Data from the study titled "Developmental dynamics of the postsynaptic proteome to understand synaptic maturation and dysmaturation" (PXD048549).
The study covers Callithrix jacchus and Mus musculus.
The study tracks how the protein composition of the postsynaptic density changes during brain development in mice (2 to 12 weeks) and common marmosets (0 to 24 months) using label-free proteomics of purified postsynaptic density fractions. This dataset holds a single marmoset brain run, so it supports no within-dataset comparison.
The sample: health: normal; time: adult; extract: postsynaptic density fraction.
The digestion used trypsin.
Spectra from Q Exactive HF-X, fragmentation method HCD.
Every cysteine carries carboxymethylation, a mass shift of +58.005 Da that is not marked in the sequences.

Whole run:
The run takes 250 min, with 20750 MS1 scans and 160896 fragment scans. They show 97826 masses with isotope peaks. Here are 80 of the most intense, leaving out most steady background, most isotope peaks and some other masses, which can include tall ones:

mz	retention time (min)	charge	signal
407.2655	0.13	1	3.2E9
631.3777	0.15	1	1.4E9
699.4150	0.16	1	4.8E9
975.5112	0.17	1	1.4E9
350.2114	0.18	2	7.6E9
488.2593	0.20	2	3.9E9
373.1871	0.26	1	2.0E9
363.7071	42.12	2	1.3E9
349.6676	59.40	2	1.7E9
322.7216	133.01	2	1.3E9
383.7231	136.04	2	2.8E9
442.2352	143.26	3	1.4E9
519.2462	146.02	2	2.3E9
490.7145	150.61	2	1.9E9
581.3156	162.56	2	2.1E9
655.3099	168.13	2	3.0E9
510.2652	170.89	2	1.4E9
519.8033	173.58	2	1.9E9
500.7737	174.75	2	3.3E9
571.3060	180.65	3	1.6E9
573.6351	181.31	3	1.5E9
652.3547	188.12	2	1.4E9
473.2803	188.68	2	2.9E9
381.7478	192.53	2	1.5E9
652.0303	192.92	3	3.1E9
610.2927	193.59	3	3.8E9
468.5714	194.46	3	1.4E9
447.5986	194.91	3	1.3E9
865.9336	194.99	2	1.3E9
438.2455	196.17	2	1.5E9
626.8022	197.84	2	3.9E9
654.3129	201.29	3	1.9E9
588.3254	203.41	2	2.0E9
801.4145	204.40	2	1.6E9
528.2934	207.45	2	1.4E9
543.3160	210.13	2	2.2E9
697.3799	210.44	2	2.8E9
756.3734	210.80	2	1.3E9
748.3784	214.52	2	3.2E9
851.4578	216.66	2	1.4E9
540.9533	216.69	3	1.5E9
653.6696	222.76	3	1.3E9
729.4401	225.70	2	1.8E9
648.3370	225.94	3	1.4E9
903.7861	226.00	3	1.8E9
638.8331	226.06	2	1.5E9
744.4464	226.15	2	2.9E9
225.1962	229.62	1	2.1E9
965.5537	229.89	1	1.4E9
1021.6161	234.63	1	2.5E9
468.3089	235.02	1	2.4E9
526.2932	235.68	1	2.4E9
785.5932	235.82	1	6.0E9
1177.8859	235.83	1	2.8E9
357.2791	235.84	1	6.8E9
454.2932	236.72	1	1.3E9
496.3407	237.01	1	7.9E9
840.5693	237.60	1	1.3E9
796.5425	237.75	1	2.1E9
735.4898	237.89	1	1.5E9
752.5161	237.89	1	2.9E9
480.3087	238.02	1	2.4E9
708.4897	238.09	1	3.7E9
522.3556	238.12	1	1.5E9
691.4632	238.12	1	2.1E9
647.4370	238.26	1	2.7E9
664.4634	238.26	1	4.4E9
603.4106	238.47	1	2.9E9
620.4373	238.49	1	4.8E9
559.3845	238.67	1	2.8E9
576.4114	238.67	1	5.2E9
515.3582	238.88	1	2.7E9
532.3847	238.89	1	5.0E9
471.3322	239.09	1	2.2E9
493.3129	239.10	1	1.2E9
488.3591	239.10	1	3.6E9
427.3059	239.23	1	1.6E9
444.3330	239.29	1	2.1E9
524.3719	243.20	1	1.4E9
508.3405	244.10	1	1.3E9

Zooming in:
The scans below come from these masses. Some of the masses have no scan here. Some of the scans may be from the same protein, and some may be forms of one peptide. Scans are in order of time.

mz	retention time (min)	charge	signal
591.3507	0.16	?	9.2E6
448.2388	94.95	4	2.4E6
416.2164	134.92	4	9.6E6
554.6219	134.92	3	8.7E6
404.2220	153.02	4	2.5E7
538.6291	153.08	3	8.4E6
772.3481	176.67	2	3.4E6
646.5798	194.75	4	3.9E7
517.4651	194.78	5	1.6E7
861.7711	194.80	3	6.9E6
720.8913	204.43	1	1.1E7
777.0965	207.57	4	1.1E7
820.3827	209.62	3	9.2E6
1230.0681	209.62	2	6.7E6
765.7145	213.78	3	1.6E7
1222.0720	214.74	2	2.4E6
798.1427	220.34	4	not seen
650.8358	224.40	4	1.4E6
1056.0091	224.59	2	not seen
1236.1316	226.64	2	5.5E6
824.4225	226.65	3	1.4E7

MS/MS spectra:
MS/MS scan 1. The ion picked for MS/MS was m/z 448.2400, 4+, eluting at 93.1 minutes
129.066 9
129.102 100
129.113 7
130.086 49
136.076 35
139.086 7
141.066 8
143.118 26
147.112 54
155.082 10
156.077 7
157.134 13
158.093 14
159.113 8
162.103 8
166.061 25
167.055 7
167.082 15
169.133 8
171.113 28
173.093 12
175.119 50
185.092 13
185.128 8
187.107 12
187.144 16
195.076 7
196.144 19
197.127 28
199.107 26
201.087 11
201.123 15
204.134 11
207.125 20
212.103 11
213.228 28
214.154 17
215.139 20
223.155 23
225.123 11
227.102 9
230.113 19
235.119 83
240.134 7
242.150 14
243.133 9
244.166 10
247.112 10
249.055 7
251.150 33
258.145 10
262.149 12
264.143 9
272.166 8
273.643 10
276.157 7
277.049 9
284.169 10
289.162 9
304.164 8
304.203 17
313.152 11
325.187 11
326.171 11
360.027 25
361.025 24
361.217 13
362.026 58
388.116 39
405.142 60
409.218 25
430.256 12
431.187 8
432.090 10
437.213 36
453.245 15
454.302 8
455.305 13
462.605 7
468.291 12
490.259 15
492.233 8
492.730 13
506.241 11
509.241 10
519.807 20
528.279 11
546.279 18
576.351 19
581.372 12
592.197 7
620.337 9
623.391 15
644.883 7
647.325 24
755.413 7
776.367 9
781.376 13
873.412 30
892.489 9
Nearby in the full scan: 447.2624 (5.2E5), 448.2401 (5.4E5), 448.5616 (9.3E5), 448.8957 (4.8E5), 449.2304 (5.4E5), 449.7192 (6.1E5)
Labelled peaks:
| m/z | ion |
|---|---|
| 129.102 | y1-H2O |
| 405.142 | b3 |
| 147.112 | y1 |
| 130.086 | y1-NH3 |
| 388.116 | b3-NH3 |
| 519.807 | y9(2+) |
| 576.351 | y10(2+) |
| 430.256 | y11(3+) |
| 258.145 | y2-H2O |
| 276.157 | y2 |
| 755.413 | y6 |
| 644.883 | y11(2+) |
| 462.605 | y12(3+) |
Proposed sequence: KCDPHIGLLHR(+28.03)GTEK
Chance of being right: 0.85

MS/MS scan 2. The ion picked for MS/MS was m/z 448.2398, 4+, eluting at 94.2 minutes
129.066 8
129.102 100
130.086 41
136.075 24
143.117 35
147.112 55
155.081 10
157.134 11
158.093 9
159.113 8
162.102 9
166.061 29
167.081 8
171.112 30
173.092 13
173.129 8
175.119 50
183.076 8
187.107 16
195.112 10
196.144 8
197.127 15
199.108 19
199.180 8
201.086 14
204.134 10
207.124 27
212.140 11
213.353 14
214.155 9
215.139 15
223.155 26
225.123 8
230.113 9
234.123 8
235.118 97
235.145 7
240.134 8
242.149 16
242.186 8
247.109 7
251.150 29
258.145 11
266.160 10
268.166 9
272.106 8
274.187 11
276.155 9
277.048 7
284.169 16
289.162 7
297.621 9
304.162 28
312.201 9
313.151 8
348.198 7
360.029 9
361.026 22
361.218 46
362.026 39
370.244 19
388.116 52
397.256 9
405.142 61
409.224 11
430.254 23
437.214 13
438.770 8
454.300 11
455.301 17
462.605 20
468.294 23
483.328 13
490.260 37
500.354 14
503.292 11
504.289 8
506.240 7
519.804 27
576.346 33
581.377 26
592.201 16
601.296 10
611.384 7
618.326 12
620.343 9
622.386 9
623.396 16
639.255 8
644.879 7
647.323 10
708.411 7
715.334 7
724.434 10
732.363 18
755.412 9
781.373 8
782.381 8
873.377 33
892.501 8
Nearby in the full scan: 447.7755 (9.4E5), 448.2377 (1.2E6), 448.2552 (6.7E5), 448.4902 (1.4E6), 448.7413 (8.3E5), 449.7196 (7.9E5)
The same precursor as scan 1. Recurring here: scan 1's y1, y2, y6, y9(2+), y10(2+), y11(2+), y11(3+) and y12(3+).
Labelled peaks:
| m/z | ion |
|---|---|
| 129.102 | y1-H2O |
| 405.142 | b3 |
| 147.112 | y1 |
| 388.116 | b3-NH3 |
| 130.086 | y1-NH3 |
| 576.346 | y10(2+) |
| 519.804 | y9(2+) |
| 430.254 | y11(3+) |
| 462.605 | y12(3+) |
| 258.145 | y2-H2O |
| 755.412 | y6 |
| 276.155 | y2 |
| 639.255 | b5 |
| 272.106 | b2-H2O |
| 644.879 | y11(2+) |
Proposed sequence: KCDPHIGLLHR(+28.03)GTEK
Chance of being right: 0.85

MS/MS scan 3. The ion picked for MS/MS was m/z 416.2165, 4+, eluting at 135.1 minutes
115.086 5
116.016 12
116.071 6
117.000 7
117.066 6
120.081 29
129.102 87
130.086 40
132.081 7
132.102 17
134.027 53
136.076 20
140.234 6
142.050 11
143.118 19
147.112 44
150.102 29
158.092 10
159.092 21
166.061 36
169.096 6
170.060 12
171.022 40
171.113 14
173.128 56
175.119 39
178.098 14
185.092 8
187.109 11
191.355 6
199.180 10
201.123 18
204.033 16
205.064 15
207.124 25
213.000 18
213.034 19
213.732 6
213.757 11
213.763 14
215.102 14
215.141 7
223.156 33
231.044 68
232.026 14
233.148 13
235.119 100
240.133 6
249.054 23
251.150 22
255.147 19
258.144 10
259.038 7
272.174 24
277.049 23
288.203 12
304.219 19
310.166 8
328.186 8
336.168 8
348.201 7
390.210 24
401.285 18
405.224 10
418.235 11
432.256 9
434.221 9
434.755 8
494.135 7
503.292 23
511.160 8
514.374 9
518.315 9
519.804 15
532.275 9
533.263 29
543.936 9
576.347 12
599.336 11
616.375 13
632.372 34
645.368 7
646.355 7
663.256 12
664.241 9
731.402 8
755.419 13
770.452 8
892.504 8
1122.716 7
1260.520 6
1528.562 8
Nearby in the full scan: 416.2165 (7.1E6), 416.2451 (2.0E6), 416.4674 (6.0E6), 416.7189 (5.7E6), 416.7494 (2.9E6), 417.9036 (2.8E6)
Compared with scan 2, this peptide measures about 128.09 Da lighter. Shared peaks include scan 2's y1, y6, y9(2+) and y10(2+). Moved by the same mass: that scan's b3 to 277.049 (b2 here), b5 to 511.160 (b4 here).
Labelled peaks:
| m/z | ion |
|---|---|
| 129.102 | y1-H2O |
| 134.027 | a1 |
| 147.112 | y1 |
| 130.086 | y1-NH3 |
| 277.049 | b2 |
| 249.054 | a2 |
| 519.804 | y9(2+) |
| 755.419 | y6 |
| 663.256 | b6-H2O |
| 576.347 | y10(2+) |
| 258.144 | y2-H2O |
| 434.221 | y4 |
| 434.755 | y7(2+) |
| 511.160 | b4 |
| 259.038 | b2-H2O |
Proposed sequence: CDPHIGLLHR(+28.03)GTEK
Chance of being right: 0.85

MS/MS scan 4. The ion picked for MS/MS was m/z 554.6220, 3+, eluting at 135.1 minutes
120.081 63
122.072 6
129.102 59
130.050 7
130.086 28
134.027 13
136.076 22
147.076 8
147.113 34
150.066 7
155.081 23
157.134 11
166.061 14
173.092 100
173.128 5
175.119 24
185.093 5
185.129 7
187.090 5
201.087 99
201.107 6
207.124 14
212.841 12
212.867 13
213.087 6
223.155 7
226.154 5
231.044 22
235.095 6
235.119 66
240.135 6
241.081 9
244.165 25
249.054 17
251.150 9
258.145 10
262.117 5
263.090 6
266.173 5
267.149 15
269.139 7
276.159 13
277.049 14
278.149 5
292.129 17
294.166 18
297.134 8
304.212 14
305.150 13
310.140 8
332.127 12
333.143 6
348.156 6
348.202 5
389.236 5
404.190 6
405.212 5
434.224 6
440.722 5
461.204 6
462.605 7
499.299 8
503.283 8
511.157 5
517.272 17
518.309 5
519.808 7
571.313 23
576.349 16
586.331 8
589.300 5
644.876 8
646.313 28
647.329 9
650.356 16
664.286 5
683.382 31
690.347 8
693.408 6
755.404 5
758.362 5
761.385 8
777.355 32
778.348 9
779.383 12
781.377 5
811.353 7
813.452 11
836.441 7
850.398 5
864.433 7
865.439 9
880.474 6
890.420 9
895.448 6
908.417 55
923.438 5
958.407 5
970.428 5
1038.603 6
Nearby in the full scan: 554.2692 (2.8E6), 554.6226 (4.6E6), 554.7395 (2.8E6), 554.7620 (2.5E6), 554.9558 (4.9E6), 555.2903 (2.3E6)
Labelled peaks:
| m/z | ion |
|---|---|
| 129.102 | y1-H2O |
| 147.113 | y1 |
| 130.086 | y1-NH3 |
| 249.054 | a2 |
| 576.349 | y10(2+) |
| 277.049 | b2 |
| 134.027 | a1 |
| 276.159 | y2 |
| 332.127 | b6-H2O(2+) |
| 258.145 | y2-H2O |
| 644.876 | y11(2+) |
| 519.808 | y9(2+) |
| 462.605 | y12(3+) |
| 1038.603 | y9 |
| 434.224 | y4 |
| 693.408 | y12(2+) |
| 511.157 | b4 |
| 755.404 | y6 |
| 758.362 | b13(2+) |
Proposed sequence: CDPHIGLLHR(+28.03)GTEK
Chance of being right: 0.40

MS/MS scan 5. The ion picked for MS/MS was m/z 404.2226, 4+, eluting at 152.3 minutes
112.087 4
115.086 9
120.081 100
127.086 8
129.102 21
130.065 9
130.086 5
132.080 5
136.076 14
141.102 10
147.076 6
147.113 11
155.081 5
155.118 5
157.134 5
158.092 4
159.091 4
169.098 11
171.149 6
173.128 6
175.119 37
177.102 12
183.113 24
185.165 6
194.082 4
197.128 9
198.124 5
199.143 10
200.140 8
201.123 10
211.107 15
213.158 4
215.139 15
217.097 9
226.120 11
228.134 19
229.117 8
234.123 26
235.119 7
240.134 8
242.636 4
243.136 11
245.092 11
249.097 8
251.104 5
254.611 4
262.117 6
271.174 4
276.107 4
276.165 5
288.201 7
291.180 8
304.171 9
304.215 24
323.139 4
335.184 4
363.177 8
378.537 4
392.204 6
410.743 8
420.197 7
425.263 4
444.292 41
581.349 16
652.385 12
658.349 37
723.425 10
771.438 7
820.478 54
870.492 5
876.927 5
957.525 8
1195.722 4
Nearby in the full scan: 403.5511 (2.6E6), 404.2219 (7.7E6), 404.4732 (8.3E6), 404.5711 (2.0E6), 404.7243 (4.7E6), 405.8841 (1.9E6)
Labelled peaks:
| m/z | ion |
|---|---|
| 120.081 | Imm-F |
| 820.478 | y8 |
| 444.292 | y4 |
| 175.119 | y1 |
| 234.123 | int(NF-CO) |
| 228.134 | b2 |
| 581.349 | y5 |
| 211.107 | b2-NH3 |
| 652.385 | y6 |
| 226.120 | int(PQ) |
| 169.098 | int(PA) |
| 141.102 | int(PA-CO) |
| 723.425 | y7 |
| 127.086 | int(GP-CO) |
| 240.134 | int(PAA) |
| 410.743 | y8(2+) |
| 200.140 | a2 |
| 363.177 | int(PQH) |
| 291.180 | y5(2+) |
| 957.525 | y9 |
| 288.201 | y2 |
| 235.119 | int(HP) |
| 420.197 | int(GPQH) |
| 185.165 | int(VL-CO) |
| 262.117 | int(NF) |
| 198.124 | int(PQ-CO) |
| 155.081 | int(GP) |
| 158.092 | y1-NH3 |
| 213.158 | int(VL) |
| 271.174 | y2-NH3 |
| 112.087 | Imm-R-NH3 |
Proposed sequence: LNFGPQHPAAHGVLR
Chance of being right: 0.99

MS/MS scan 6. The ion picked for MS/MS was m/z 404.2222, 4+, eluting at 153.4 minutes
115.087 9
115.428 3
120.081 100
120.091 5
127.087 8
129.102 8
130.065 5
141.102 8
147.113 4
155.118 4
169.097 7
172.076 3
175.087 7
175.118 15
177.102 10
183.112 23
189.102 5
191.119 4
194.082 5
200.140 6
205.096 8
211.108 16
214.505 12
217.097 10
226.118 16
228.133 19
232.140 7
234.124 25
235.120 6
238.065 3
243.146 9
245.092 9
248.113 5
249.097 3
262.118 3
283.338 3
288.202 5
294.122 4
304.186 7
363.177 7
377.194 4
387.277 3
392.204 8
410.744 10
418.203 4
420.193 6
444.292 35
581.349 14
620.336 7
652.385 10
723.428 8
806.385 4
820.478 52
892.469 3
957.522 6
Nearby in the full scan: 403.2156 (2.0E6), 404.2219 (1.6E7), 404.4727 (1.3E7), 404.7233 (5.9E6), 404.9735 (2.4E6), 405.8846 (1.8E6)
The same precursor as scan 5. Shared peaks include that scan's y2, y4, y5, y6, y7, y8, y8(2+) and y9.
Labelled peaks:
| m/z | ion |
|---|---|
| 120.081 | Imm-F |
| 820.478 | y8 |
| 444.292 | y4 |
| 234.124 | int(NF-CO) |
| 228.133 | b2 |
| 226.118 | int(PQ) |
| 211.108 | b2-NH3 |
| 175.118 | y1 |
| 581.349 | y5 |
| 177.102 | int(FG-CO) |
| 652.385 | y6 |
| 410.744 | y8(2+) |
| 141.102 | int(PA-CO) |
| 723.428 | y7 |
| 205.096 | int(FG) |
| 169.097 | int(PA) |
| 363.177 | int(PQH) |
| 620.336 | y12(2+) |
| 235.120 | int(HP) |
| 957.522 | y9 |
| 200.140 | a2 |
| 288.202 | y2 |
| 377.194 | int(HPAA) |
| 262.118 | int(NF) |
| 387.277 | y3 |
Proposed sequence: LNFGPQHPAAHGVLR
Chance of being right: 0.99

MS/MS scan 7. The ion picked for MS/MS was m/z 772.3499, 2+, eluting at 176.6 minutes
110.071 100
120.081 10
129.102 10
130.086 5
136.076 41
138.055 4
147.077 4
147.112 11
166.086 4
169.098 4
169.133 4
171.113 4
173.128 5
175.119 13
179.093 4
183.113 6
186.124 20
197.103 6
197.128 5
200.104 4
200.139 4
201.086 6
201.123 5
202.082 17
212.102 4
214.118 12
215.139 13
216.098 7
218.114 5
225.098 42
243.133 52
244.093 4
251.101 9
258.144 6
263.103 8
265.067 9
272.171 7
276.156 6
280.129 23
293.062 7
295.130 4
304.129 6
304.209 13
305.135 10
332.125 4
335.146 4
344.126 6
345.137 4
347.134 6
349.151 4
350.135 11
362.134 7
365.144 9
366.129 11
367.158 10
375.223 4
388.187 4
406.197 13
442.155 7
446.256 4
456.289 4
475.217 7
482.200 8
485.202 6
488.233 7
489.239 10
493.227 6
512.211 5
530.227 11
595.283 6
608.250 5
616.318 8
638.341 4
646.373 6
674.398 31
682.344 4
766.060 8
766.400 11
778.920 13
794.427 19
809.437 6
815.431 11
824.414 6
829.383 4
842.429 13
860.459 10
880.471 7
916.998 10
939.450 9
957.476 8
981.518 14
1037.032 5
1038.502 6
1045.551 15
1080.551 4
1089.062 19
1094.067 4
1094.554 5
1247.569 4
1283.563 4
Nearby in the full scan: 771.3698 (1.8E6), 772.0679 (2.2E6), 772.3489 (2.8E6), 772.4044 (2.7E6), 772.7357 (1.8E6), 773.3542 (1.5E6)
Labelled peaks:
| m/z | ion |
|---|---|
| 136.076 | Imm-Y |
| 147.112 | y1 |
| 129.102 | y1-H2O |
| 265.067 | a2 |
| 880.471 | y8 |
| 293.062 | b2 |
| 258.144 | y2-H2O |
| 276.156 | y2 |
| 809.437 | y7 |
| 646.373 | y6 |
| 130.086 | y1-NH3 |
| 446.256 | y4 |
| 375.223 | y3 |
Proposed sequence: MCNEQAYSLAVEK
Chance of being right: 0.60
Competing matches: MCNEQAYSIAVEK, 0.20
I/L variants: identical fragment masses.

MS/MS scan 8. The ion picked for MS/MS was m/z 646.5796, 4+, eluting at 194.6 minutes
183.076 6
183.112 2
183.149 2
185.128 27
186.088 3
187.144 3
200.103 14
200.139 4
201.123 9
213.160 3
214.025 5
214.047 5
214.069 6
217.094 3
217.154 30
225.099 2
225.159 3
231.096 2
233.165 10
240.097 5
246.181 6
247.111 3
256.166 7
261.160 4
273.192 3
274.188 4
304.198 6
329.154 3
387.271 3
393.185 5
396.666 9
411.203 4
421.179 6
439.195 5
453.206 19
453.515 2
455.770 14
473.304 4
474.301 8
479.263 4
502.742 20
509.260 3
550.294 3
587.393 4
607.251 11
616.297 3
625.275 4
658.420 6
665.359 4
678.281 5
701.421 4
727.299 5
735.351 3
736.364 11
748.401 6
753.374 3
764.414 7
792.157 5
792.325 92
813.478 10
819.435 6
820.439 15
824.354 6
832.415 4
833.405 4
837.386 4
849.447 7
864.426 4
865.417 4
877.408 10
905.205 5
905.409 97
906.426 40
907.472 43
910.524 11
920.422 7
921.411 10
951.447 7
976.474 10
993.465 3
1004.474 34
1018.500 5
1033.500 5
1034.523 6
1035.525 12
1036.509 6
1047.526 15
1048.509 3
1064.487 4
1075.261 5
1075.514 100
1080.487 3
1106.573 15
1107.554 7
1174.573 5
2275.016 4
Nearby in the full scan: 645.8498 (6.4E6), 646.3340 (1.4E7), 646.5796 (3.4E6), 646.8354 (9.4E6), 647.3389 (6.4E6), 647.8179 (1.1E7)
Labelled peaks:
| m/z | ion |
|---|---|
| 907.472 | y16-NH3(2+) |
| 455.770 | y8(2+) |
| 607.251 | b5-H2O |
| 910.524 | y8 |
| 877.408 | b15-NH3(2+) |
| 813.478 | y7 |
| 421.179 | b4-H2O |
| 246.181 | y2 |
| 439.195 | b4 |
| 833.405 | b7-NH3 |
| 473.304 | y4 |
| 625.275 | b5 |
| 837.386 | b14(2+) |
| 832.415 | b7-H2O |
| 753.374 | b6 |
| 735.351 | b6-H2O |
| 231.096 | b2 |
Proposed sequence: ETAHWKPPPWNDVDPPKDNIVK
Chance of being right: 0.90
Probable second peptide in the scan: LAAQSCALSLVR (2+), giving b2 185.128, b3 256.166, y2 274.188, y3 387.271, y4 474.301, y6 658.420, y7 819.435, y9 1034.523

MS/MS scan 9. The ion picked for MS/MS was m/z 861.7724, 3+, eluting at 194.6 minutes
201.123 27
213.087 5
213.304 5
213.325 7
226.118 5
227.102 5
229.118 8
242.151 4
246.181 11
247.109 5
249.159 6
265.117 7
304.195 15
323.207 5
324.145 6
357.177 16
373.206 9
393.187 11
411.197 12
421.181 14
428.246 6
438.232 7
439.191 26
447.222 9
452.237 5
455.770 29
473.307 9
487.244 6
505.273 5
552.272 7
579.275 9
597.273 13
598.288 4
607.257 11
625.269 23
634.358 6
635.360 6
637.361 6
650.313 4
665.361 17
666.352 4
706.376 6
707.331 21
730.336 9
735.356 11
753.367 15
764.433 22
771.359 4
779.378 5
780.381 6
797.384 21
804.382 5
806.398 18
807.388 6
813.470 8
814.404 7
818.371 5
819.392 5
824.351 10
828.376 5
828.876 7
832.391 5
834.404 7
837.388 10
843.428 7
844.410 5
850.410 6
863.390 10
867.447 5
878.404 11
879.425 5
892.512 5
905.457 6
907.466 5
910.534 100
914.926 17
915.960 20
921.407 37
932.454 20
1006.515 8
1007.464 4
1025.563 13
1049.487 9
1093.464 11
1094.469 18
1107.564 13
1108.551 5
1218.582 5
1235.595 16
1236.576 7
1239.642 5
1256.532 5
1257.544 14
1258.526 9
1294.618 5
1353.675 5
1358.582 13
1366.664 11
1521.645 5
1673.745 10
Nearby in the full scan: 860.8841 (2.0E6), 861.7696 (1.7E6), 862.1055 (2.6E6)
Same neutral mass as scan 8, at another charge and at about the same time. The peaks in common include scan 8's b5, b6, b14(2+), y2, y4, y7, y8 and y8(2+).
Labelled peaks:
| m/z | ion |
|---|---|
| 910.534 | y8 |
| 455.770 | y8(2+) |
| 439.191 | b4 |
| 625.269 | b5 |
| 915.960 | y16(2+) |
| 665.361 | int(PPKDNI) |
| 753.367 | b6 |
| 421.181 | b4-H2O |
| 1025.563 | y9 |
| 597.273 | a5 |
| 411.197 | a4 |
| 246.181 | y2 |
| 735.356 | b6-H2O |
| 607.257 | b5-H2O |
| 837.388 | b14(2+) |
| 1673.745 | b14 |
| 473.307 | y4 |
| 730.336 | b12(2+) |
| 813.470 | y7 |
| 828.876 | b14-NH3(2+) |
| 438.232 | int(DPPK) |
| 552.272 | int(PPKDN) |
| 850.410 | b7 |
| 213.087 | b2-H2O |
| 907.466 | y16-NH3(2+) |
| 1239.642 | y11 |
| 1353.675 | y12 |
| 828.376 | b14-H2O(2+) |
| 323.207 | int(KPP) |
| 892.512 | y8-H2O |
| 867.447 | y15(2+) |
| 832.391 | b7-H2O |
| 452.237 | int(HWK) |
| 771.359 | b13-NH3(2+) |
Proposed sequence: ETAHWKPPPWNDVDPPKDNIVK
Chance of being right: 0.99

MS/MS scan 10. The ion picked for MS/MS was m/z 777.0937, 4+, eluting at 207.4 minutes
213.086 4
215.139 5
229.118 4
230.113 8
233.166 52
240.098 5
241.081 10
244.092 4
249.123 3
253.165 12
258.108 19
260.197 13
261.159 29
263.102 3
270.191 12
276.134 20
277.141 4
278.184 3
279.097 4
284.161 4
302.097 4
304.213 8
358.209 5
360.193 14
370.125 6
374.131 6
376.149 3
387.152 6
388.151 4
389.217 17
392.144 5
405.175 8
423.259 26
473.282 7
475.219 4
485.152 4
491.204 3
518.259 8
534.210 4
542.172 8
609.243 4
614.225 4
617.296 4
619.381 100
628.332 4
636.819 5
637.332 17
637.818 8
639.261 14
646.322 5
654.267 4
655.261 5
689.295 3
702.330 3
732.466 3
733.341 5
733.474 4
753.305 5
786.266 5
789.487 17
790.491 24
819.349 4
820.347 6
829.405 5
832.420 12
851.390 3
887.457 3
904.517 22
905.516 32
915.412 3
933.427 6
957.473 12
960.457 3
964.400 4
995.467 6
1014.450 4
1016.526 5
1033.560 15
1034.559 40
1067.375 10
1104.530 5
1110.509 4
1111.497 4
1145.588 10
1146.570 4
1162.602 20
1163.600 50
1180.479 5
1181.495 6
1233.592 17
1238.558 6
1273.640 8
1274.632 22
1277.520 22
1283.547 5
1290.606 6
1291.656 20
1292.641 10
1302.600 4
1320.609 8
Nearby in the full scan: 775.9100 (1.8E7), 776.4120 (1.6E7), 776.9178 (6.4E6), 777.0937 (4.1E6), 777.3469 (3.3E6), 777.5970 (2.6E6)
Labelled peaks:
| m/z | ion |
|---|---|
| 1277.520 | y11 |
| 639.261 | y11(2+) |
| 832.420 | b7 |
| 1067.375 | y9 |
| 1320.609 | b11-NH3 |
| 1238.558 | b10 |
| 995.467 | b8 |
| 786.266 | y6 |
| 733.341 | b6 |
| 358.209 | b3 |
| 1180.479 | y10 |
| 614.225 | y4 |
| 1110.509 | b9 |
Proposed sequence: KTQPYDVYDQVEFDVPIGSHGDCYDR via the M+1 peak
Chance of being right: 0.90

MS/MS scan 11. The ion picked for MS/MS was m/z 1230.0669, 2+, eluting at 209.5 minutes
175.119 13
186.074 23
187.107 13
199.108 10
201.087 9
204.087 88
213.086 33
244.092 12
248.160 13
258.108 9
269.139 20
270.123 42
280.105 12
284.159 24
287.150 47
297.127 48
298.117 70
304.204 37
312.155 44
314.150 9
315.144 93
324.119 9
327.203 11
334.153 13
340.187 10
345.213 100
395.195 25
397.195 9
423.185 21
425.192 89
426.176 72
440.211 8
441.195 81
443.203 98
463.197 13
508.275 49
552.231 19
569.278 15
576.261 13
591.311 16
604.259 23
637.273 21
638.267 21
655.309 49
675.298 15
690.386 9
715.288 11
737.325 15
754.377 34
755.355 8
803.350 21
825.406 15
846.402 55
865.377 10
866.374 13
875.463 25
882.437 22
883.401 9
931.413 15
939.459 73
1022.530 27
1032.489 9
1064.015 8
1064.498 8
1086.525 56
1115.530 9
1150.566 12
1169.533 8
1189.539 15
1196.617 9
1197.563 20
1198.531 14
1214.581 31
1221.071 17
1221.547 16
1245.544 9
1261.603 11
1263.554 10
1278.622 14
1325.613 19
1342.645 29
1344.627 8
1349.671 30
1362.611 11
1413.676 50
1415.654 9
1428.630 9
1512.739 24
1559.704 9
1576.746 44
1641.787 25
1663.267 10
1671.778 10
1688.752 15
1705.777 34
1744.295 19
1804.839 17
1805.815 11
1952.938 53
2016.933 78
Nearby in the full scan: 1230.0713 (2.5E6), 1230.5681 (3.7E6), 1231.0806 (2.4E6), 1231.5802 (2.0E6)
Labelled peaks:
| m/z | ion |
|---|---|
| 345.213 | y3 |
| 443.203 | b3 |
| 315.144 | b2 |
| 425.192 | b3-H2O |
| 441.195 | int(PDVE) |
| 2016.933 | y18 |
| 939.459 | y9 |
| 426.176 | b3-NH3 |
| 298.117 | b2-NH3 |
| 1086.525 | y10 |
| 1952.938 | y18-CH4SO |
| 1413.676 | y13 |
| 655.309 | y5 |
| 508.275 | y4 |
| 287.150 | a2 |
| 1576.746 | y14 |
| 312.155 | int(PDV) |
| 754.377 | y6 |
| 1705.777 | b15 |
| 213.086 | int(PD) |
| 1214.581 | y11 |
| 1342.645 | y12 |
| 1022.530 | y10-CH4SO |
| 875.463 | y9-CH4SO |
| 1641.787 | y15-CH4SO |
| 1512.739 | y14-CH4SO |
| 604.259 | int(PDVEY) |
| 882.437 | y8 |
| 637.273 | b5-H2O |
| 1197.563 | y11-NH3 |
| 1325.613 | y12-NH3 |
| 1221.071 | p-H2O(2+) |
| 1804.839 | b16 |
| 1221.547 | p-NH3(2+) |
| 591.311 | y5-CH4SO |
| 825.406 | y7 |
| 737.325 | b6-NH3 |
| 675.298 | int(PDVEYA) |
| 1688.752 | b15-NH3 |
| 248.160 | y2 |
| 866.374 | b7-NH3 |
| 327.203 | y3-H2O |
| 865.377 | b7-H2O |
| 199.108 | int(PT) |
| 1245.544 | b10 |
| 690.386 | y6-CH4SO |
| 883.401 | b7 |
| 1559.704 | b13-H2O |
| 1064.498 | y19-NH3(2+) |
| 440.211 | int(QPDV) |
Proposed sequence: QWQPDVEYAQQFGGAVM(+15.99)YPTK
Chance of being right: 0.99

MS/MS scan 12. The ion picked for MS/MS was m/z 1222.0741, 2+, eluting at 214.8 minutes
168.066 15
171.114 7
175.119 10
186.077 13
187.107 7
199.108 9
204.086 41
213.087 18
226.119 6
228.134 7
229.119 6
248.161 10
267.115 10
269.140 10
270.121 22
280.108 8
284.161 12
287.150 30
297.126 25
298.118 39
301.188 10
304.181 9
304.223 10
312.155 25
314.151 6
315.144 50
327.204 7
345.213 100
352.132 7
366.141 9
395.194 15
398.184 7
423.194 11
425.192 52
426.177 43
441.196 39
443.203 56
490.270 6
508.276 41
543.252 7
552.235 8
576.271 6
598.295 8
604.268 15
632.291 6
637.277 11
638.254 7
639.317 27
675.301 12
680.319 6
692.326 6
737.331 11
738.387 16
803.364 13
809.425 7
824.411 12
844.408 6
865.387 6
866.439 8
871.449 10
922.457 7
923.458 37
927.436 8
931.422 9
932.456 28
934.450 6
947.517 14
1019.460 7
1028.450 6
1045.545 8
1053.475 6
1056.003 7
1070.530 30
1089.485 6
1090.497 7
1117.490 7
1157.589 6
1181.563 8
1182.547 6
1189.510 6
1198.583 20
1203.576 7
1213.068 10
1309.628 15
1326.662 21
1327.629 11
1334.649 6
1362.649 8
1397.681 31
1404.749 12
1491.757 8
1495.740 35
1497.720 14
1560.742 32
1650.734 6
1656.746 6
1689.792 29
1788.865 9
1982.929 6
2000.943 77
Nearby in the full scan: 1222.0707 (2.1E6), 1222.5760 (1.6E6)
Relative to scan 11, the neutral mass is about 15.99 Da lighter. Shared peaks include that scan's b2, b3, y2, y3 and y4. Shifted by that mass: scan 11's y5 to 639.317, y6 to 738.387, y7 to 809.425, y8 to 866.439, y9 to 923.458.
Labelled peaks:
| m/z | ion |
|---|---|
| 345.213 | y3 |
| 2000.943 | y18 |
| 443.203 | b3 |
| 425.192 | b3-H2O |
| 315.144 | b2 |
| 426.177 | b3-NH3 |
| 508.276 | y4 |
| 298.118 | b2-NH3 |
| 441.196 | int(PDVE) |
| 923.458 | y9 |
| 1560.742 | y14 |
| 1397.681 | y13 |
| 1070.530 | y10 |
| 287.150 | a2 |
| 1689.792 | y15 |
| 639.317 | y5 |
| 312.155 | int(PDV) |
| 1326.662 | y12 |
| 1198.583 | y11 |
| 213.087 | int(PD) |
| 738.387 | y6 |
| 1309.628 | y12-NH3 |
| 675.301 | int(PDVEYA) |
| 737.331 | b6-NH3 |
| 637.277 | b5-H2O |
| 248.161 | y2 |
| 1213.068 | p-H2O(2+) |
| 199.108 | int(PT) |
| 1788.865 | y16 |
| 866.439 | y8 |
| 1181.563 | y11-NH3 |
| 1056.003 | y19-H2O(2+) |
| 809.425 | y7 |
| 327.204 | y3-H2O |
| 171.114 | int(AV) |
| 638.254 | b5-NH3 |
| 228.134 | int(GAV) |
| 1117.490 | b9 |
| 226.119 | int(QP) |
| 1028.450 | b8-H2O |
| 490.270 | y4-H2O |
| 865.387 | b7-H2O |
| 1982.929 | y18-H2O |
| 229.119 | int(VE) |
Proposed sequence: QWQPDVEYAQQFGGAVMYPTK
Chance of being right: 0.99

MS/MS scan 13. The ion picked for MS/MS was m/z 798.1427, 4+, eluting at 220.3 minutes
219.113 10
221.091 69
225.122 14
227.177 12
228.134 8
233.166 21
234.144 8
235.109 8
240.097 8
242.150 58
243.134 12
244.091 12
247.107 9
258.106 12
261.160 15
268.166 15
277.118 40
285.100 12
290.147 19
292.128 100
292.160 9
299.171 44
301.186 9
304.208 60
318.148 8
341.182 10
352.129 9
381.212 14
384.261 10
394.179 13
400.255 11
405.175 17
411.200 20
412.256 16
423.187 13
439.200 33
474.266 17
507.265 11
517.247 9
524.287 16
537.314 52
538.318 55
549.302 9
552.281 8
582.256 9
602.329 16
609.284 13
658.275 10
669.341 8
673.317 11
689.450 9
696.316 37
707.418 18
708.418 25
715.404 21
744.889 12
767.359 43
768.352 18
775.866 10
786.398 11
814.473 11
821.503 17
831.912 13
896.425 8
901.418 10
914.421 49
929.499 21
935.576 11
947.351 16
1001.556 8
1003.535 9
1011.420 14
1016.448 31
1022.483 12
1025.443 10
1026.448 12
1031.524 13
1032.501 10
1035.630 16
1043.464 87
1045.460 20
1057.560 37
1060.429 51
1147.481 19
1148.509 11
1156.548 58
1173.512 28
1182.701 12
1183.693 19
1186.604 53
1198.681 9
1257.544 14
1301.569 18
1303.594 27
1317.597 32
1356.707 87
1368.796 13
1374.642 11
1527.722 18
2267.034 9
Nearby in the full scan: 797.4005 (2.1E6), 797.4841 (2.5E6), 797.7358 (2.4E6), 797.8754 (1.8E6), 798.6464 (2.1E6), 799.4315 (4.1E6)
Labelled peaks:
| m/z | ion |
|---|---|
| 1317.597 | y11 |
| 1016.448 | y8 |
| 1147.481 | y9 |
| 1527.722 | y13 |
| 381.212 | y3 |
| 831.912 | b15(2+) |
| 285.100 | b2 |
| 786.398 | y6 |
| 673.317 | y5 |
| 901.418 | y7 |
| 517.247 | b14(3+) |
| 234.144 | y2 |
Proposed sequence: M(+15.99)HAAYIRPGGVHQDLPLGLMDDIYEFSK
Chance of being right: 0.90
Probable second peptide in the scan: GYAFIEFASFEDAK (2+), giving b2 221.091, b3 292.128, b5 552.281, y5 609.284, y6 696.316, y8 914.421, y9 1043.464, y10 1156.548, y12 1374.642

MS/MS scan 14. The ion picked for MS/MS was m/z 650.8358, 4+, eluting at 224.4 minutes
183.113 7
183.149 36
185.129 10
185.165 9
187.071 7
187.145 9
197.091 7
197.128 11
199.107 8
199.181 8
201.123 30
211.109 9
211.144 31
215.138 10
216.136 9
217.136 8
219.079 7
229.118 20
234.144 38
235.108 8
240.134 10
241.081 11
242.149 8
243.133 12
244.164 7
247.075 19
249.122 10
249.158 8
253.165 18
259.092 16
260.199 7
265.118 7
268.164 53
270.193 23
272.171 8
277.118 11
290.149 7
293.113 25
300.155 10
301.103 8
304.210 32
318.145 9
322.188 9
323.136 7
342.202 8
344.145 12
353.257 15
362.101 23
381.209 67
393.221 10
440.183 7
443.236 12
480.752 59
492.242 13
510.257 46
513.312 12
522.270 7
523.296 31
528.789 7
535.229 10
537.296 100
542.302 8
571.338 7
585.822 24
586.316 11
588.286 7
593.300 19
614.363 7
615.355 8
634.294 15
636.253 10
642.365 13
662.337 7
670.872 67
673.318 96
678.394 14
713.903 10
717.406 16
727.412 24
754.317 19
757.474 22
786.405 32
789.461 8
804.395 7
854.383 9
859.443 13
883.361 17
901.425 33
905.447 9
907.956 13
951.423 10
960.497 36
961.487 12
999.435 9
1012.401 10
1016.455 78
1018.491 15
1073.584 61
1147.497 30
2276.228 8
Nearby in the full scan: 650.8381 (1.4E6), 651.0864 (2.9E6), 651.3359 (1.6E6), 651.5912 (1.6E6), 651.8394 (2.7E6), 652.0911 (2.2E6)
Against scan 13, the neutral mass is about 589.23 Da lighter. The peaks in common include scan 13's y2, y3, y5, y6, y7, y8 and y9. Moved by the same mass, divided by the ion's charge: that scan's b15(2+) to 537.296 (b10(2+) here).
Labelled peaks:
| m/z | ion |
|---|---|
| 537.296 | b10(2+) |
| 673.318 | y5 |
| 1016.455 | y8 |
| 670.872 | b13(2+) |
| 381.209 | y3 |
| 1073.584 | b10 |
| 480.752 | b9(2+) |
| 268.164 | int(PLG) |
| 510.257 | y4 |
| 234.144 | y2 |
| 183.149 | int(LP-CO) |
| 960.497 | b9 |
| 901.425 | y7 |
| 786.405 | y6 |
| 211.144 | int(LP) |
| 201.123 | int(DL-CO) |
| 1147.497 | y9 |
| 293.113 | int(YE) |
| 727.412 | b14(2+) |
| 585.822 | b11(2+) |
| 362.101 | int(MDD) |
| 270.193 | b2 |
| 229.118 | int(DL) |
| 247.075 | int(MD) |
| 253.165 | b2-NH3 |
| 717.406 | b7 |
| 492.242 | y4-H2O |
| 642.365 | b12(2+) |
| 907.956 | b17(2+) |
| 344.145 | int(DDI) |
| 277.118 | int(EF) |
| 249.122 | int(EF-CO) |
| 216.136 | y2-H2O |
| 999.435 | y8-NH3 |
| 235.108 | int(FS) |
| 440.183 | int(YEF) |
| 219.079 | int(MD-CO) |
| 265.118 | int(YE-CO) |
| 528.789 | b10-NH3(2+) |
Proposed sequence: IRPGGVHQDLPLGLMDDIYEFSK
Chance of being right: 0.99

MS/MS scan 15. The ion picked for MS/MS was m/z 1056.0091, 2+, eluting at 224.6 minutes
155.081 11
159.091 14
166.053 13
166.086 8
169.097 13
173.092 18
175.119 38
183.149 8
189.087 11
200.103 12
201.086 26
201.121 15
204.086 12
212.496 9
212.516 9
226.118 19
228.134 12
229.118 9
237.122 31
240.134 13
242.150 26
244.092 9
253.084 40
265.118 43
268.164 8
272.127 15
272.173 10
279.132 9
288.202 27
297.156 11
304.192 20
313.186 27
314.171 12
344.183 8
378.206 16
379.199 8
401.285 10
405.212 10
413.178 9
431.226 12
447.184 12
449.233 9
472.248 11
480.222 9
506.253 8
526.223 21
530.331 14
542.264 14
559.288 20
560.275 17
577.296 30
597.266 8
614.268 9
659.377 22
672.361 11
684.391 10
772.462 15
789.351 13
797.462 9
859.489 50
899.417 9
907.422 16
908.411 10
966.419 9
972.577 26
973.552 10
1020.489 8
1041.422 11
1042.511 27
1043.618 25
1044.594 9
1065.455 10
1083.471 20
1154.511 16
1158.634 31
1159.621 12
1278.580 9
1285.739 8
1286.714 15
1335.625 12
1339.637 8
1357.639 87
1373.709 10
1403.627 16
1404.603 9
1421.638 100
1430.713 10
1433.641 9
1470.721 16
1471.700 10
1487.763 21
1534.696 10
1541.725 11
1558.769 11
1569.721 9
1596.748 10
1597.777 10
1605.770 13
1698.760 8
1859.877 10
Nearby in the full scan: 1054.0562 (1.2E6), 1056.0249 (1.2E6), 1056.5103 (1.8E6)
Labelled peaks:
| m/z | ion |
|---|---|
| 1421.638 | y11 |
| 1357.639 | y11-CH4SO |
| 265.118 | b2 |
| 253.084 | y2 |
| 237.122 | a2 |
| 577.296 | b5 |
| 313.186 | int(LQA) |
| 559.288 | b5-H2O |
| 560.275 | b5-NH3 |
| 1470.721 | y12-CH4SO |
| 1403.627 | y11-H2O |
| 378.206 | b3 |
| 166.053 | y1 |
| 1605.770 | y13 |
| 189.087 | y2-CH4SO |
| 672.361 | b6-H2O |
| 1534.696 | y12 |
| 405.212 | int(YLQ) |
| 1404.603 | y11-NH3 |
| 899.417 | y7 |
| 506.253 | b4 |
Proposed sequence: TYLQALPYFDRLDYVSM(+15.99)
Chance of being right: 0.99

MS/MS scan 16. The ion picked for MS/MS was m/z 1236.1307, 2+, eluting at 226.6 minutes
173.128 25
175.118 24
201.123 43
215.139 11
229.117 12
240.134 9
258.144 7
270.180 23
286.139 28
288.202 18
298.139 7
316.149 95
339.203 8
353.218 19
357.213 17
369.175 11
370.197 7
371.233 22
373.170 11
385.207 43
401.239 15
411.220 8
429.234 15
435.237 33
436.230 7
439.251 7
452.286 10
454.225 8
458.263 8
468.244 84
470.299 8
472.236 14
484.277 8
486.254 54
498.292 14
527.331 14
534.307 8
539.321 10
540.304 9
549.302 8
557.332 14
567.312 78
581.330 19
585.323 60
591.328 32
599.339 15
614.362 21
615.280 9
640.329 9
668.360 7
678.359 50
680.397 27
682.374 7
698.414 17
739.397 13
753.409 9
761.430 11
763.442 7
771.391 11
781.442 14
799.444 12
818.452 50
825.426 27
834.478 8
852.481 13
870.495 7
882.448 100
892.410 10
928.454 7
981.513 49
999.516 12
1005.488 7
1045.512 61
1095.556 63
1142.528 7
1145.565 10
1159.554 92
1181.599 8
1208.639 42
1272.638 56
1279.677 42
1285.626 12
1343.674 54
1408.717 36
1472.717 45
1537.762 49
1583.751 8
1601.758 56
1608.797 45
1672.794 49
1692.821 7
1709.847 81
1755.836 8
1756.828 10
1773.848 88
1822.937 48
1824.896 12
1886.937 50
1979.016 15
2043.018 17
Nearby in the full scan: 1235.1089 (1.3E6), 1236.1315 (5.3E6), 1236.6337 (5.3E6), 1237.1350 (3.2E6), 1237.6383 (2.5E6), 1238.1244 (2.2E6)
Labelled peaks:
| m/z | ion |
|---|---|
| 882.448 | y8 |
| 316.149 | b3 |
| 1159.554 | y10 |
| 1773.848 | y16 |
| 468.244 | b5-H2O |
| 1709.847 | y16-CH4SO |
| 567.312 | b6-H2O |
| 1095.556 | y10-CH4SO |
| 1045.512 | y9 |
| 585.323 | b6 |
| 1272.638 | y11 |
| 1601.758 | y14 |
| 486.254 | b5 |
| 1343.674 | y12 |
| 678.359 | y6 |
| 1886.937 | y17 |
| 818.452 | y8-CH4SO |
| 1672.794 | y15 |
| 1537.762 | y14-CH4SO |
| 981.513 | y9-CH4SO |
| 1822.937 | y17-CH4SO |
| 1608.797 | y15-CH4SO |
| 1472.717 | y13 |
| 201.123 | b2 |
| 385.207 | int(VDIG) |
| 1208.639 | y11-CH4SO |
| 1279.677 | y12-CH4SO |
| 1408.717 | b14-H2O |
| 435.237 | y3 |
| 591.328 | y5 |
| 286.139 | int(DIG) |
| 825.426 | y7 |
| 680.397 | b7-H2O |
| 173.128 | a2 |
| 175.118 | y1 |
| 270.180 | int(IGV) |
| 614.362 | y6-CH4SO |
| 288.202 | y2 |
| 698.414 | b7 |
| 2043.018 | y19 |
| 1979.016 | y19-CH4SO |
| 429.234 | b4 |
| 401.239 | a4 |
| 557.332 | a6 |
| 781.442 | b8-H2O |
| 527.331 | y5-CH4SO |
| 852.481 | b9-H2O |
| 229.117 | int(DI) |
| 215.139 | int(IT) |
| 761.430 | y7-CH4SO |
| 1756.828 | y16-NH3 |
| 1181.599 | b12-H2O |
| 411.220 | b4-H2O |
| 458.263 | a5 |
| 534.307 | y4 |
| 1583.751 | y14-H2O |
| 1755.836 | y16-H2O |
| 870.495 | b9 |
| 1142.528 | y10-NH3 |
| 298.139 | b3-H2O |
Proposed sequence: TVDIGVITAEEALNYGFSGVM(+15.99)LR
Chance of being right: 0.99

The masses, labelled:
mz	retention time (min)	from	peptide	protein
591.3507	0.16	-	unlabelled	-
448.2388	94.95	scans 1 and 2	KCDPHIGLLHR(+28.03)GTEK	NDUFS2
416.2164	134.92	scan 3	CDPHIGLLHR(+28.03)GTEK	NDUFS2
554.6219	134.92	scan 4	CDPHIGLLHR(+28.03)GTEK (only a guess)	NDUFS2, if the peptide is right
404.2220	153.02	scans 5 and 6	LNFGPQHPAAHGVLR	NDUFS2
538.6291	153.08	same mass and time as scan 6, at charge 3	LNFGPQHPAAHGVLR	NDUFS2
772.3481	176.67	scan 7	MCNEQAYSLAVEK (uncertain)	NDUFS2, if the peptide is right
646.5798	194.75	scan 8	ETAHWKPPPWNDVDPPKDNIVK	NDUFS2
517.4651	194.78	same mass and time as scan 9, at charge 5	ETAHWKPPPWNDVDPPKDNIVK	NDUFS2
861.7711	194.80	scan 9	ETAHWKPPPWNDVDPPKDNIVK	NDUFS2
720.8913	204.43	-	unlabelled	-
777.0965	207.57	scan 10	KTQPYDVYDQVEFDVPIGSHGDCYDR via the M+1 peak	NDUFS2
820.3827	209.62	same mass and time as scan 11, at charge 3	QWQPDVEYAQQFGGAVM(+15.99)YPTK	NDUFS2
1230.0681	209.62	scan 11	QWQPDVEYAQQFGGAVM(+15.99)YPTK	NDUFS2
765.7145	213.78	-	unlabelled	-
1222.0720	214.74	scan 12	QWQPDVEYAQQFGGAVMYPTK	NDUFS2
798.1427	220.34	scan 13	M(+15.99)HAAYIRPGGVHQDLPLGLMDDIYEFSK	NDUFS2
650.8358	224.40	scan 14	IRPGGVHQDLPLGLMDDIYEFSK	NDUFS2
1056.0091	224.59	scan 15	TYLQALPYFDRLDYVSM(+15.99)	NDUFS2
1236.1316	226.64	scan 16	TVDIGVITAEEALNYGFSGVM(+15.99)LR	NDUFS2
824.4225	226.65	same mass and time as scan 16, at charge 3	TVDIGVITAEEALNYGFSGVM(+15.99)LR	NDUFS2

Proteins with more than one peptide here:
- Scans 1, 2, 3, 5, 6, 8, 9, 10, 11, 12, 13, 14, 15 and 16: 10 peptides of NADH dehydrogenase [ubiquinone] iron-sulfur protein 2, mitochondrial (NDUFS2, F7D5V5). These scans cover residues 36-78, 82-96, 108-122, 128-144, 222-249, 272-294 and 304-329 of its 463 residues. Scans 4 and 7 may belong here too.